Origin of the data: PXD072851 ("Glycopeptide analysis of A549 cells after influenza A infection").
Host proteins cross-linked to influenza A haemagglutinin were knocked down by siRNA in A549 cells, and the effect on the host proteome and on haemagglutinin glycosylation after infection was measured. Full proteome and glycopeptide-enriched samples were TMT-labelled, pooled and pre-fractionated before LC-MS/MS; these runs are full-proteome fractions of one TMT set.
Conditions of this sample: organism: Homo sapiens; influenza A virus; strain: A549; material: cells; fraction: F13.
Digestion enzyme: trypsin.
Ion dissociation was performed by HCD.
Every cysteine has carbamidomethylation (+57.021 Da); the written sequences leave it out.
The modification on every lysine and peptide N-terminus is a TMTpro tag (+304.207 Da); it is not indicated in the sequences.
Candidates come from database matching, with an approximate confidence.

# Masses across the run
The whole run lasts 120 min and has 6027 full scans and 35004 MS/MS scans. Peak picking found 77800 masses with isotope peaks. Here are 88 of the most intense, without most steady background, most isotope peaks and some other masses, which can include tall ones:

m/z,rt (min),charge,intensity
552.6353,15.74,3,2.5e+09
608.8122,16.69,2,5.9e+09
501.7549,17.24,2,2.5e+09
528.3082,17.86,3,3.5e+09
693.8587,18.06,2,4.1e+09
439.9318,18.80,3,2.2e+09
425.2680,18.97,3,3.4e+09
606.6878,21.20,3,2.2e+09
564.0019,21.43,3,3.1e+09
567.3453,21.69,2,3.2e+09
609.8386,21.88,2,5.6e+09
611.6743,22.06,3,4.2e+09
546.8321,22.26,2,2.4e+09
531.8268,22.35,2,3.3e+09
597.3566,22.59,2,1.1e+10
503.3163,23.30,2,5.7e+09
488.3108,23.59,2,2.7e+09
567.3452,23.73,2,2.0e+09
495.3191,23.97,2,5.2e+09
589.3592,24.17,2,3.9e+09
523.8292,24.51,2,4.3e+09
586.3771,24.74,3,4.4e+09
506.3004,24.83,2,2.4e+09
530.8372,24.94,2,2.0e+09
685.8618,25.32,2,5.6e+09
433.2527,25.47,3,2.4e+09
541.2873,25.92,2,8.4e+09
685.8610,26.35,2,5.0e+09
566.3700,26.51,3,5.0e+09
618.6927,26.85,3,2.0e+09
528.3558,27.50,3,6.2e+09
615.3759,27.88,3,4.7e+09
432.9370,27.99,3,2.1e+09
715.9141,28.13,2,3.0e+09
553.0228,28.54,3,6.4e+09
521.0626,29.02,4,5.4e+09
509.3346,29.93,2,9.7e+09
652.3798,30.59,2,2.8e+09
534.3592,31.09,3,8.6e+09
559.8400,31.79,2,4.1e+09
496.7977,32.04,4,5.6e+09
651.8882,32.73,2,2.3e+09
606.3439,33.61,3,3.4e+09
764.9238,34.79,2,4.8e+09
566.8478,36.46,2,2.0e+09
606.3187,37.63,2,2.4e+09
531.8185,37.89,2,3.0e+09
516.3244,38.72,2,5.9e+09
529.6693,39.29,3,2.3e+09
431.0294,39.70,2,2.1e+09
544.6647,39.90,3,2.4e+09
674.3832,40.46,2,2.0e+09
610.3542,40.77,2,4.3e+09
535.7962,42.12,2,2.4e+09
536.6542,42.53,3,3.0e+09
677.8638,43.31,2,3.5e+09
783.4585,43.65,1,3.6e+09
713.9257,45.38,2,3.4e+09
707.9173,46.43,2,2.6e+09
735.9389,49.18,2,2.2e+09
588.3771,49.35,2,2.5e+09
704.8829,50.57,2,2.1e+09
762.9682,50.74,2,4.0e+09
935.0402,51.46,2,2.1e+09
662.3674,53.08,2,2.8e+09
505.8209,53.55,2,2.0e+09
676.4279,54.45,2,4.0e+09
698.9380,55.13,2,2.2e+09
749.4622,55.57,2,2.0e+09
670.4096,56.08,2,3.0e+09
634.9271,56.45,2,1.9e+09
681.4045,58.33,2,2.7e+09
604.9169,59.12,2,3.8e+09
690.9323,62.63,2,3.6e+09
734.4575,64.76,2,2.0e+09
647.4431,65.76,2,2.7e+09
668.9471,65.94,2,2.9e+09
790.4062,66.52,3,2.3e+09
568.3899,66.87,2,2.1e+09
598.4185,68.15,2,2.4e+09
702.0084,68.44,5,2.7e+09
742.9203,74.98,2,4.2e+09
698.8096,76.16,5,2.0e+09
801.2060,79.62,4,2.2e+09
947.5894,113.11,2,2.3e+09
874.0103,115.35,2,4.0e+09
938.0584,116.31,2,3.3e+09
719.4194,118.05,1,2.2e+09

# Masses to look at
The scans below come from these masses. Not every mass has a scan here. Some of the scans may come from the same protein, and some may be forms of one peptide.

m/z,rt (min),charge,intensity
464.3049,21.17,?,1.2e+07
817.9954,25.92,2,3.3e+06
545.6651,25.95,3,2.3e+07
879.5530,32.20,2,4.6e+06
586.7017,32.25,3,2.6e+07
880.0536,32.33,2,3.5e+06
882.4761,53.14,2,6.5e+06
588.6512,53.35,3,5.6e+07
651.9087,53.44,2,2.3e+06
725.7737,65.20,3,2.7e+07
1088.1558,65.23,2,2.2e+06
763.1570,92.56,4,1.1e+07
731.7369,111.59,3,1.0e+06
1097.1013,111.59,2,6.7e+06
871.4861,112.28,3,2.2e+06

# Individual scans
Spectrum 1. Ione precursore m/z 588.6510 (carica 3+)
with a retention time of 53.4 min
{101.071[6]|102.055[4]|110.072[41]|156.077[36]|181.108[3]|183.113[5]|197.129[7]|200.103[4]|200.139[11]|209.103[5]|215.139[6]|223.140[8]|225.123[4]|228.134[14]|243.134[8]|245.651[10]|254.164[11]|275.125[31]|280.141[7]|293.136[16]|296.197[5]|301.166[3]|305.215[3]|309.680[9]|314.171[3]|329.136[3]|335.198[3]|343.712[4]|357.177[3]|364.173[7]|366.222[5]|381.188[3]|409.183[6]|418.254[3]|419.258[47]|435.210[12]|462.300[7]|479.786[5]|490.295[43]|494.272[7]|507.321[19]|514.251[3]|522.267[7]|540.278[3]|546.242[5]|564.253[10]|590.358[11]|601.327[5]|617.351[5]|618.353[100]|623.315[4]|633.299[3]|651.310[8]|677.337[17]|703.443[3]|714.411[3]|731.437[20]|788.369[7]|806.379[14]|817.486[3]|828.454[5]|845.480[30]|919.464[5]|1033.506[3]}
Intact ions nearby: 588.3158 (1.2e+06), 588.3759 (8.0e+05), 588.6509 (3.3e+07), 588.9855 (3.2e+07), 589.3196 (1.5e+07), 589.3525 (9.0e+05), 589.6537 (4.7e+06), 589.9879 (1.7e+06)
Top hit: NAQLNIELEAAHH
Confidence: 0.99
Close rivals: none found
Protein: Nicotinamide phosphoribosyltransferase (NAMPT, P43490)
Annotation: 101.07 -> immonium Q, 102.06 -> immonium E, 110.07 -> immonium H, 156.08 -> y1, 181.11 -> internal AH-CO, 200.10 -> internal AQ, 200.14 -> internal LN-CO, 209.10 -> internal AH, 215.14 -> internal IE-CO, 225.12 -> internal IE-H2O, 228.13 -> internal LN, 243.13 -> internal IE, 275.13 -> y2-H2O, 280.14 -> internal AAH, 293.14 -> y2, 305.22 -> intact tag, 314.17 -> internal LEA, 357.18 -> internal NIE, 364.17 -> y3, 409.18 -> internal EAAH, 419.26 -> b1, 435.21 -> y4, 462.30 -> a2, 490.30 -> b2, 546.24 -> y5-H2O, 564.25 -> y5, 590.36 -> a3, 601.33 -> b3-NH3, 618.35 -> b3, 677.34 -> y6, 703.44 -> a4, 714.41 -> b4-NH3, 731.44 -> b4, 788.37 -> y7-H2O, 806.38 -> y7, 817.49 -> a5, 828.45 -> b5-NH3, 845.48 -> b5, 919.46 -> y8, 1033.51 -> y9

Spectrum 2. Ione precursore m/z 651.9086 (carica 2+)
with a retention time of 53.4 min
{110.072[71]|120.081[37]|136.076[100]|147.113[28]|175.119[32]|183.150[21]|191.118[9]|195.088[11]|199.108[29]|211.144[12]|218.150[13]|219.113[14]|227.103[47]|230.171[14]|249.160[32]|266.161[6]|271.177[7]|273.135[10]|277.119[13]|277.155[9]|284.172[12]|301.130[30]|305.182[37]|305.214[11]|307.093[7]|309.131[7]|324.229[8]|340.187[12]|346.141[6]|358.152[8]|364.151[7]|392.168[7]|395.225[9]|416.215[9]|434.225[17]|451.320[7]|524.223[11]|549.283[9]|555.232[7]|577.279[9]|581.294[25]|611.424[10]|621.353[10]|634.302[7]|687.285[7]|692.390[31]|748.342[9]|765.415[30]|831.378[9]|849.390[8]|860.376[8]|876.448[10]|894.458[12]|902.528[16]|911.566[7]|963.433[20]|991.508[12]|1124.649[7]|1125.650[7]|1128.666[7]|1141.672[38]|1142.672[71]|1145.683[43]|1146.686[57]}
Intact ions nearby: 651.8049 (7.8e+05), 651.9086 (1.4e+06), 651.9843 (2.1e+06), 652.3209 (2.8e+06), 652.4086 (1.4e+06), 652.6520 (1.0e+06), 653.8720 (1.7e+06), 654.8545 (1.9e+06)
Top hit: STQAPLIIR
Confidence: 0.75
Close rivals: none found
Protein: Nicotinamide phosphoribosyltransferase (NAMPT, P43490), if the peptide is right
Annotation: 175.12 -> y1, 271.18 -> y2-NH3, 305.21 -> intact tag, 611.42 -> y5, 621.35 -> b3, 692.39 -> b4, 902.53 -> b6, 911.57 -> y8

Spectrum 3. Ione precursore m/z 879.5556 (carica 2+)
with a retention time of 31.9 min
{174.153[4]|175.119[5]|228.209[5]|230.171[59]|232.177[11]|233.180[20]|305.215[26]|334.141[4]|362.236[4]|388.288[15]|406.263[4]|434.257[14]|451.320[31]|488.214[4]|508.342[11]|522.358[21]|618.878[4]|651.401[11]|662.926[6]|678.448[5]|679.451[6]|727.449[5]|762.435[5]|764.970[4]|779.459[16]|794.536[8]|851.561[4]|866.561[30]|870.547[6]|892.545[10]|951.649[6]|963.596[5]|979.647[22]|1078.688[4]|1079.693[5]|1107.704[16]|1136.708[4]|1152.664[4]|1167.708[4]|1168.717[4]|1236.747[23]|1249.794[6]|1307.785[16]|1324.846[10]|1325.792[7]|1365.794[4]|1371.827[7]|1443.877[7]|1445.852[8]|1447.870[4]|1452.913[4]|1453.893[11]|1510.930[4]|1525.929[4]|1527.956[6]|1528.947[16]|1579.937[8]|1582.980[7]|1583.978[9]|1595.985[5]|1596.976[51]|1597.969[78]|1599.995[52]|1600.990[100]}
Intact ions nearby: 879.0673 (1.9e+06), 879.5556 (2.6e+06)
Top hit: EKIQEAK
Confidence: 0.99
Close rivals: none found
Protein: Nicotinamide phosphoribosyltransferase (NAMPT, P43490)
Annotation: 305.22 -> intact tag, 406.26 -> a1, 434.26 -> b1, 451.32 -> y1, 522.36 -> y2, 618.88 -> b5²⁺, 651.40 -> y3, 662.93 -> y6²⁺, 762.44 -> y4-NH3, 779.46 -> y4, 866.56 -> b2, 870.55 -> parent-H2O²⁺, 892.55 -> y5, 951.65 -> a3, 979.65 -> b3, 1107.70 -> b4, 1236.75 -> b5, 1307.79 -> b6, 1324.85 -> y6

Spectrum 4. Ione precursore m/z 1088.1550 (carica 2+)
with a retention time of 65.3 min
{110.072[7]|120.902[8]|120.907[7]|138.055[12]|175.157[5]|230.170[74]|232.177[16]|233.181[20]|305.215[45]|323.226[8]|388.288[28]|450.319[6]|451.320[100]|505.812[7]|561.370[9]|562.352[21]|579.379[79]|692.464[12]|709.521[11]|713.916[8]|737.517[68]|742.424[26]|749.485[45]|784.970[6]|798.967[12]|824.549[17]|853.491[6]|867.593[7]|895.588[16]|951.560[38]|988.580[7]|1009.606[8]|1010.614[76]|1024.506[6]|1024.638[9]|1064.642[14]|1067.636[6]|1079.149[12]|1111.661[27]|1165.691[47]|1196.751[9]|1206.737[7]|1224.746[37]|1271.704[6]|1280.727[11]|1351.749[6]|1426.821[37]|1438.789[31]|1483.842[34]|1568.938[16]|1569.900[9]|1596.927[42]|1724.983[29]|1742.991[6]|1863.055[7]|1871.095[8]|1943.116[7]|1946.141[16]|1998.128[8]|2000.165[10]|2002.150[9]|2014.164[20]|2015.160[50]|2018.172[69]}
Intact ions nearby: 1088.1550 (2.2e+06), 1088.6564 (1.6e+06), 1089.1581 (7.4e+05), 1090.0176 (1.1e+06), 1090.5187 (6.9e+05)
Top hit: KSADTLW(ox)GIQK
Confidence: 0.90
Close rivals: none found
Protein: L-lactate dehydrogenase A chain (LDHA, P00338)
Annotation: 305.22 -> intact tag, 451.32 -> y1, 561.37 -> y2-H2O, 562.35 -> y2-NH3, 579.38 -> y2, 692.46 -> y3, 709.52 -> a1, 713.92 -> b7²⁺, 737.52 -> b1, 742.42 -> b8²⁺, 749.49 -> y4, 798.97 -> b9²⁺, 824.55 -> b2, 867.59 -> a3, 895.59 -> b3, 951.56 -> y5, 1010.61 -> b4, 1064.64 -> y6, 1079.15 -> parent-H2O²⁺, 1111.66 -> b5, 1165.69 -> y7, 1196.75 -> a6, 1206.74 -> b6-H2O, 1224.75 -> b6, 1280.73 -> y8, 1351.75 -> y9, 1426.82 -> b7, 1438.79 -> y10, 1483.84 -> b8, 1568.94 -> a9, 1596.93 -> b9, 1724.98 -> b10

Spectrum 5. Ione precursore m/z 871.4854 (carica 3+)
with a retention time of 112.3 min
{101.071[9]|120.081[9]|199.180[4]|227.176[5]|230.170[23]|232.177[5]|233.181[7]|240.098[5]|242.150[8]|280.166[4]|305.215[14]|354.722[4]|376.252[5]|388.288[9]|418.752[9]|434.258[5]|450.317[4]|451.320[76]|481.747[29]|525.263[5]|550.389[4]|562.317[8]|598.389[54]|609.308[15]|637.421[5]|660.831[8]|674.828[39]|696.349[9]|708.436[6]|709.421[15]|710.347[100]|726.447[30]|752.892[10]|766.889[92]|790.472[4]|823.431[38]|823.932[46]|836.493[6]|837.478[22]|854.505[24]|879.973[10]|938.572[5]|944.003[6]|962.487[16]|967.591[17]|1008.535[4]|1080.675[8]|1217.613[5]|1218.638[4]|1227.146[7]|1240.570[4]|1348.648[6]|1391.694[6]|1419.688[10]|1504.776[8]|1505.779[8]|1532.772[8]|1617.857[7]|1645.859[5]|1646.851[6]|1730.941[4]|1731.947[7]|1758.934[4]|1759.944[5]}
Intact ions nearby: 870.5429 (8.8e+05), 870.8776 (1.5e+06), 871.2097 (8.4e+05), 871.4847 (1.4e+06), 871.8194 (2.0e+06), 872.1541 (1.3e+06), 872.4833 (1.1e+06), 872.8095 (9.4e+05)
Top hit: AADREDSPAMALLLQQFK
Confidence: 0.99
Close rivals: none found
Protein: Mediator of RNA polymerase II transcription subunit 14 (MED14, O60244)
Annotation: 101.07 -> immonium Q, 120.08 -> immonium F, 199.18 -> internal LL-CO, 227.18 -> internal LL, 242.15 -> internal LQ, 305.22 -> intact tag, 376.25 -> b1, 451.32 -> y1, 481.75 -> b6²⁺, 525.26 -> b7²⁺, 562.32 -> b3, 598.39 -> y2, 609.31 -> b9²⁺, 674.83 -> b10²⁺, 708.44 -> y3-H2O, 709.42 -> y3-NH3, 710.35 -> b11²⁺, 726.45 -> y3, 766.89 -> b12²⁺, 823.43 -> b13²⁺, 823.93 -> b13²⁺ 13C, 836.49 -> y4-H2O, 837.48 -> y4-NH3, 854.51 -> y4, 879.97 -> b14²⁺, 944.00 -> b15²⁺, 962.49 -> b6, 967.59 -> y5, 1080.68 -> y6, 1217.61 -> b9, 1348.65 -> b10, 1391.69 -> a11, 1419.69 -> b11, 1504.78 -> a12, 1505.78 -> a12 13C, 1532.77 -> b12, 1617.86 -> a13, 1645.86 -> b13, 1646.85 -> b13 13C, 1730.94 -> a14, 1731.95 -> a14 13C, 1758.93 -> b14, 1759.94 -> b14 13C

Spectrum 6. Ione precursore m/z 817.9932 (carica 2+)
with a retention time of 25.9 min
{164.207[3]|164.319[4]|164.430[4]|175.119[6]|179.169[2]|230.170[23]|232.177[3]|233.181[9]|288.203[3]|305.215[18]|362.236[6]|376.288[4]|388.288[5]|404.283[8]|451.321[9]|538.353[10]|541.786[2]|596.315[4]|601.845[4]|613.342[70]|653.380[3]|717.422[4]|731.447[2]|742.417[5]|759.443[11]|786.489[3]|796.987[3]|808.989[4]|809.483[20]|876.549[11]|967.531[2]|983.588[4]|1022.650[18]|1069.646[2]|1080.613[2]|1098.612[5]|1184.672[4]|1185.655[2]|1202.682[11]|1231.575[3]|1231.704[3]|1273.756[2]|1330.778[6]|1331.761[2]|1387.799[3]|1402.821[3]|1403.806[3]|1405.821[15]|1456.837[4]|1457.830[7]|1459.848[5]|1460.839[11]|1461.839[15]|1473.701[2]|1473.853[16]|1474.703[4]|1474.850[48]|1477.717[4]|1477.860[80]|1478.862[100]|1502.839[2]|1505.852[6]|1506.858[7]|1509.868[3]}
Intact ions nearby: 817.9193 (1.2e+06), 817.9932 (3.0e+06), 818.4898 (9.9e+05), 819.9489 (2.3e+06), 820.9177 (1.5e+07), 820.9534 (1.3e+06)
Top hit: GPGSRPQISK
Confidence: 0.90
Close rivals: none found
Protein: Trinucleotide repeat-containing gene 6A protein (TNRC6A, Q8NDV7)
Annotation: 305.22 -> intact tag, 362.24 -> b1, 451.32 -> y1, 538.35 -> y2, 731.45 -> a5, 742.42 -> b5-NH3, 759.44 -> b5, 808.99 -> parent-H2O²⁺, 809.48 -> parent-NH3²⁺, 876.55 -> y5, 967.53 -> b7-NH3, 1080.61 -> b8-NH3, 1184.67 -> b9, 1273.76 -> y9

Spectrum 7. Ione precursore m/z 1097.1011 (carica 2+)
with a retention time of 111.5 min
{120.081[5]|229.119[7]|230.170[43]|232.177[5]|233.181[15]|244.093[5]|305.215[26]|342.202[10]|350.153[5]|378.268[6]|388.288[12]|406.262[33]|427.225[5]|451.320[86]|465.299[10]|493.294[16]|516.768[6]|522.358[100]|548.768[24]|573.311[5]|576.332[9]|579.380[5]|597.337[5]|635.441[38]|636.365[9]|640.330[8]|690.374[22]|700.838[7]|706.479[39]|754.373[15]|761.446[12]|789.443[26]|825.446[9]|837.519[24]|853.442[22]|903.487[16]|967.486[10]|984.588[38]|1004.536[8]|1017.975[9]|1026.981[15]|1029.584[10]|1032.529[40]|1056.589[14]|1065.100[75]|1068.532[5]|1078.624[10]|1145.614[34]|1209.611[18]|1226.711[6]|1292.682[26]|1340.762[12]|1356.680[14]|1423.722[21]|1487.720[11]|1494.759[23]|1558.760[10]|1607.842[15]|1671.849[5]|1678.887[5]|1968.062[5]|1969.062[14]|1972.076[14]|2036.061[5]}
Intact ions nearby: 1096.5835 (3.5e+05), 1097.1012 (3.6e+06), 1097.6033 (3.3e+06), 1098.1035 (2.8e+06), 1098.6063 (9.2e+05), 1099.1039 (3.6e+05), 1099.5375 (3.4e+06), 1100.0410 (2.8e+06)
Top hit: TSM(ox)NVNEIFMAIAK
Confidence: 0.99
Close rivals: none found
Protein: Ras-related protein Rab-5A (RAB5A, P20339)
Annotation: 120.08 -> immonium F, 244.09 -> internal NE, 305.22 -> intact tag, 350.15 -> internal FMA, 378.27 -> a1, 406.26 -> b1, 451.32 -> y1, 465.30 -> a2, 493.29 -> b2, 522.36 -> y2, 576.33 -> b3-CH4SO, 635.44 -> y3, 640.33 -> b3, 690.37 -> b4-CH4SO, 706.48 -> y4, 754.37 -> b4, 789.44 -> b5-CH4SO, 825.45 -> a5, 837.52 -> y5, 853.44 -> b5, 903.49 -> b6-CH4SO, 967.49 -> b6, 984.59 -> y6, 1032.53 -> b7-CH4SO, 1065.10 -> parent-CH4SO²⁺, 1145.61 -> b8-CH4SO, 1209.61 -> b8, 1226.71 -> y8, 1292.68 -> b9-CH4SO, 1340.76 -> y9, 1356.68 -> b9, 1423.72 -> b10-CH4SO, 1487.72 -> b10, 1494.76 -> b11-CH4SO, 1558.76 -> b11, 1607.84 -> b12-CH4SO, 1671.85 -> b12, 1678.89 -> b13-CH4SO

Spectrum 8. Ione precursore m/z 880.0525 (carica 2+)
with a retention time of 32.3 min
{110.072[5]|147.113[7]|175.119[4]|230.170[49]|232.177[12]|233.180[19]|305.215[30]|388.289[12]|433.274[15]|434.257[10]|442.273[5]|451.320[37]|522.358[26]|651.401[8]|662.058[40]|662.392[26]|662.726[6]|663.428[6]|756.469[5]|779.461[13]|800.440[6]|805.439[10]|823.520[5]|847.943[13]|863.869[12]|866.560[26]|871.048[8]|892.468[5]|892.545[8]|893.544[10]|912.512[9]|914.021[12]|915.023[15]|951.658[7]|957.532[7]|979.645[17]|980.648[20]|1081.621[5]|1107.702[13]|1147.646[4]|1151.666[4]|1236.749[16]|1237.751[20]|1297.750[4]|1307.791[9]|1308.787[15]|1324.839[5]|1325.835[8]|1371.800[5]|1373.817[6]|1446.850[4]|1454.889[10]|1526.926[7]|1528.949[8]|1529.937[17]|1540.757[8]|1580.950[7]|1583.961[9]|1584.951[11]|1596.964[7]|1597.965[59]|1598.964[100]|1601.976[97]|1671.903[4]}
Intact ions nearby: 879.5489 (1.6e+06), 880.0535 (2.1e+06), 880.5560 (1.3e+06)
Top hit: EKIQEAK via the M+1 peak
Confidence: 0.98
Close rivals: none found
Protein: Nicotinamide phosphoribosyltransferase (NAMPT, P43490)
Annotation: 305.22 -> intact tag, 434.26 -> b1, 451.32 -> y1, 522.36 -> y2, 651.40 -> y3, 779.46 -> y4, 866.56 -> b2, 871.05 -> parent-NH3²⁺, 892.55 -> y5, 893.54 -> y5 13C, 951.66 -> a3, 979.65 -> b3, 980.65 -> b3 13C, 1107.70 -> b4, 1236.75 -> b5, 1237.75 -> b5 13C, 1307.79 -> b6, 1308.79 -> b6 13C, 1324.84 -> y6, 1325.84 -> y6 13C

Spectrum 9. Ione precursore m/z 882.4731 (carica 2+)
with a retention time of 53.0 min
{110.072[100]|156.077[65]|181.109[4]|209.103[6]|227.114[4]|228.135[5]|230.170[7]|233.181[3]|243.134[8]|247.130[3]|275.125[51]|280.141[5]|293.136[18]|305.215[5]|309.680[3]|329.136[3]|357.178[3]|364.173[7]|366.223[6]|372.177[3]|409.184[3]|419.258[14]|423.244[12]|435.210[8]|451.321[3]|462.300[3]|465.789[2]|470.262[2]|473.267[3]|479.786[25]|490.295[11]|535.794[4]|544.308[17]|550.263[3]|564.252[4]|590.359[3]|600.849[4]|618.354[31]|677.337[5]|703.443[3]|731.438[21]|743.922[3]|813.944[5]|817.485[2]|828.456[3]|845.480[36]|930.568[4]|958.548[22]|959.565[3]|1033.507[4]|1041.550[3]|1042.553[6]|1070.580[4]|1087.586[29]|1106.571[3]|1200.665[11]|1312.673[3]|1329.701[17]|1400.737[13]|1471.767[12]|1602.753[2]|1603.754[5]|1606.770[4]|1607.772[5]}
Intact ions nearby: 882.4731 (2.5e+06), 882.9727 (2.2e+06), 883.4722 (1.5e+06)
The same neutral mass as scan 1, at another charge and at about the same time. The peaks in common include scan 1's b5, y1, y2, y3, y4, y5, y6 and y9.
Top hit: NAQLNIELEAAHH
Confidence: 0.99
Close rivals: none found
Protein: Nicotinamide phosphoribosyltransferase (NAMPT, P43490)
Annotation: 110.07 -> immonium H, 156.08 -> y1, 181.11 -> internal AH-CO, 209.10 -> internal AH, 228.14 -> internal LN, 243.13 -> internal IE, 275.13 -> y2-H2O, 280.14 -> internal AAH, 293.14 -> y2, 305.22 -> intact tag, 357.18 -> internal NIE, 364.17 -> y3, 372.18 -> internal ELE, 409.18 -> internal EAAH, 419.26 -> b1, 435.21 -> y4, 462.30 -> a2, 470.26 -> internal LNIE, 473.27 -> b2-NH3, 490.30 -> b2, 564.25 -> y5, 590.36 -> a3, 618.35 -> b3, 677.34 -> y6, 703.44 -> a4, 731.44 -> b4, 817.49 -> a5, 828.46 -> b5-NH3, 845.48 -> b5, 1033.51 -> y9, 1070.58 -> b7-NH3

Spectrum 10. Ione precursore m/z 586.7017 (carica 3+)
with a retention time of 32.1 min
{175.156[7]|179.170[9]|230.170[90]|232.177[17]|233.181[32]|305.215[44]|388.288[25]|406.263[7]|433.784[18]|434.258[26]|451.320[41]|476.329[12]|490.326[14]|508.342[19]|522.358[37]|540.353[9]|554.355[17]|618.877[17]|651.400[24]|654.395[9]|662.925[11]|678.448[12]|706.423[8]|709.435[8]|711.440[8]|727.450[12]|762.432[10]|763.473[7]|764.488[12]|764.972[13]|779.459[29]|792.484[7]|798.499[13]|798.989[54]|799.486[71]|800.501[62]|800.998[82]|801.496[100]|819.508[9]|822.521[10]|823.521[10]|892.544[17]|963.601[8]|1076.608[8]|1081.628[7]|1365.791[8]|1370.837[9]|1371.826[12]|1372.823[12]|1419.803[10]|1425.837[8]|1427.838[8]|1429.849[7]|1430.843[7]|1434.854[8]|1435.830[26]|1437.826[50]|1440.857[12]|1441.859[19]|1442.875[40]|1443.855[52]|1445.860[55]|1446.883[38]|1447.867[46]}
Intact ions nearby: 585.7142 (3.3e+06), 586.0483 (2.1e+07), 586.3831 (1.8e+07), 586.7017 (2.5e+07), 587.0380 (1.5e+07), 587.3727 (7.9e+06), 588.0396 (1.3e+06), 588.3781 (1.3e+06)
The same neutral mass as scan 3, in a different charge state and at about the same time. Shared peaks include scan 3's b1, b5²⁺, y1, y2, y3, y4, y5 and y6²⁺.
Top hit: EKIQEAK
Confidence: 0.99
Close rivals: none found
Protein: Nicotinamide phosphoribosyltransferase (NAMPT, P43490)
Annotation: 305.22 -> intact tag, 406.26 -> a1, 433.78 -> b2²⁺, 434.26 -> b1, 451.32 -> y1, 490.33 -> b3²⁺, 522.36 -> y2, 554.36 -> b4²⁺, 618.88 -> b5²⁺, 651.40 -> y3, 654.40 -> b6²⁺, 662.93 -> y6²⁺, 762.43 -> y4-NH3, 779.46 -> y4, 892.54 -> y5

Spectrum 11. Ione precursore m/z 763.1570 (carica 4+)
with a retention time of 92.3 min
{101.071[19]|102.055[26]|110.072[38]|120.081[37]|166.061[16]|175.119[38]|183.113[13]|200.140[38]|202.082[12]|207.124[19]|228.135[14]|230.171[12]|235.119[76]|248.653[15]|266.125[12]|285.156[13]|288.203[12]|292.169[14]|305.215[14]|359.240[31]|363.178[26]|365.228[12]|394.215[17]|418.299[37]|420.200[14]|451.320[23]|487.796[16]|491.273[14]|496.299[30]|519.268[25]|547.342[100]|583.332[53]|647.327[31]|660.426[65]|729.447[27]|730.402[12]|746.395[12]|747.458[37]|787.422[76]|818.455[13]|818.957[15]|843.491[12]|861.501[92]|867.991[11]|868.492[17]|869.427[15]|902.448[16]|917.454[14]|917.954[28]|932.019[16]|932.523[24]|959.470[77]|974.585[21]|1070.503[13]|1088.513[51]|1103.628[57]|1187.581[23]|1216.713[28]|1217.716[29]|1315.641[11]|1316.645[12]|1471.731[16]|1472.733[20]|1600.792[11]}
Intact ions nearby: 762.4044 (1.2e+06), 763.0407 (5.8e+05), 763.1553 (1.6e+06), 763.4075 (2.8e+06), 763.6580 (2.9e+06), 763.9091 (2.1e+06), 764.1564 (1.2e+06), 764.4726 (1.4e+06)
Top hit: LELSNLEIPHQGVQVEGDGFSHAIR
Confidence: 0.99
Close rivals: none found
Protein: Mediator of RNA polymerase II transcription subunit 14 (MED14, O60244)
Annotation: 101.07 -> immonium Q, 102.06 -> immonium E, 110.07 -> immonium H, 120.08 -> immonium F, 175.12 -> y1, 200.14 -> internal NL-CO, 202.08 -> internal SN, 207.12 -> internal PH-CO, 228.14 -> internal NL, 235.12 -> internal PH, 248.65 -> y4²⁺, 266.13 -> internal HQ, 285.16 -> internal QGV, 288.20 -> y2, 292.17 -> y5²⁺, 305.22 -> intact tag, 359.24 -> y3, 363.18 -> internal PHQ, 394.22 -> y7²⁺, 418.30 -> b1, 420.20 -> internal PHQG, 496.30 -> y4, 519.27 -> internal PHQGV, 547.34 -> b2, 583.33 -> y5, 647.33 -> internal PHQGVQ, 660.43 -> b3, 729.45 -> b4-H2O, 730.40 -> y6, 747.46 -> b4, 787.42 -> y7, 818.46 -> b12²⁺, 818.96 -> b12²⁺ 13C, 843.49 -> b5-H2O, 861.50 -> b5, 867.99 -> b13²⁺, 868.49 -> b13²⁺ 13C, 902.45 -> y8, 917.45 -> y17²⁺, 917.95 -> y17²⁺ 13C, 932.02 -> b14²⁺, 932.52 -> b14²⁺ 13C, 959.47 -> y9, 974.59 -> b6, 1070.50 -> y10-H2O, 1088.51 -> y10, 1103.63 -> b7, 1187.58 -> y11, 1216.71 -> b8, 1217.72 -> b8 13C, 1315.64 -> y12, 1316.65 -> y12 13C, 1471.73 -> y14, 1472.73 -> y14 13C

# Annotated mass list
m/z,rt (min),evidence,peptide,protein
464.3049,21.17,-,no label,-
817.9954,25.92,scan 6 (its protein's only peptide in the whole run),GPGSRPQISK,TNRC6A (rests on one peptide)
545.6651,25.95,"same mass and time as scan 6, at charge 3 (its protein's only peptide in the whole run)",GPGSRPQISK,TNRC6A (rests on one peptide)
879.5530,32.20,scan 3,EKIQEAK,NAMPT
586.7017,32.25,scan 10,EKIQEAK,NAMPT
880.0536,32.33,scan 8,EKIQEAK via the M+1 peak,NAMPT
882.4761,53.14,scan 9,NAQLNIELEAAHH,NAMPT
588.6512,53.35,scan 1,NAQLNIELEAAHH,NAMPT
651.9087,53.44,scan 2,STQAPLIIR (uncertain),"NAMPT, if the peptide is right"
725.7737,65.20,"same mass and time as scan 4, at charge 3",KSADTLW(ox)GIQK,LDHA
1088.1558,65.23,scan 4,KSADTLW(ox)GIQK,LDHA
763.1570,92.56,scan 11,LELSNLEIPHQGVQVEGDGFSHAIR,MED14
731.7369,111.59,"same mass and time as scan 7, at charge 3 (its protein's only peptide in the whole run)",TSM(ox)NVNEIFMAIAK,RAB5A (rests on one peptide)
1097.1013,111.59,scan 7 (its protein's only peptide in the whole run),TSM(ox)NVNEIFMAIAK,RAB5A (rests on one peptide)
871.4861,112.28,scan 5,AADREDSPAMALLLQQFK,MED14

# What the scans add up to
- Scans 1, 3, 8, 9 and 10: 2 peptides of Nicotinamide phosphoribosyltransferase (NAMPT, P43490). These scans cover residues 78-84 and 479-491 of its 491 residues. Scan 2 may belong here too.
- Scans 5 and 11: 2 peptides of Mediator of RNA polymerase II transcription subunit 14 (MED14, O60244). These scans cover residues 575-592 and 659-683 of its 1454 residues.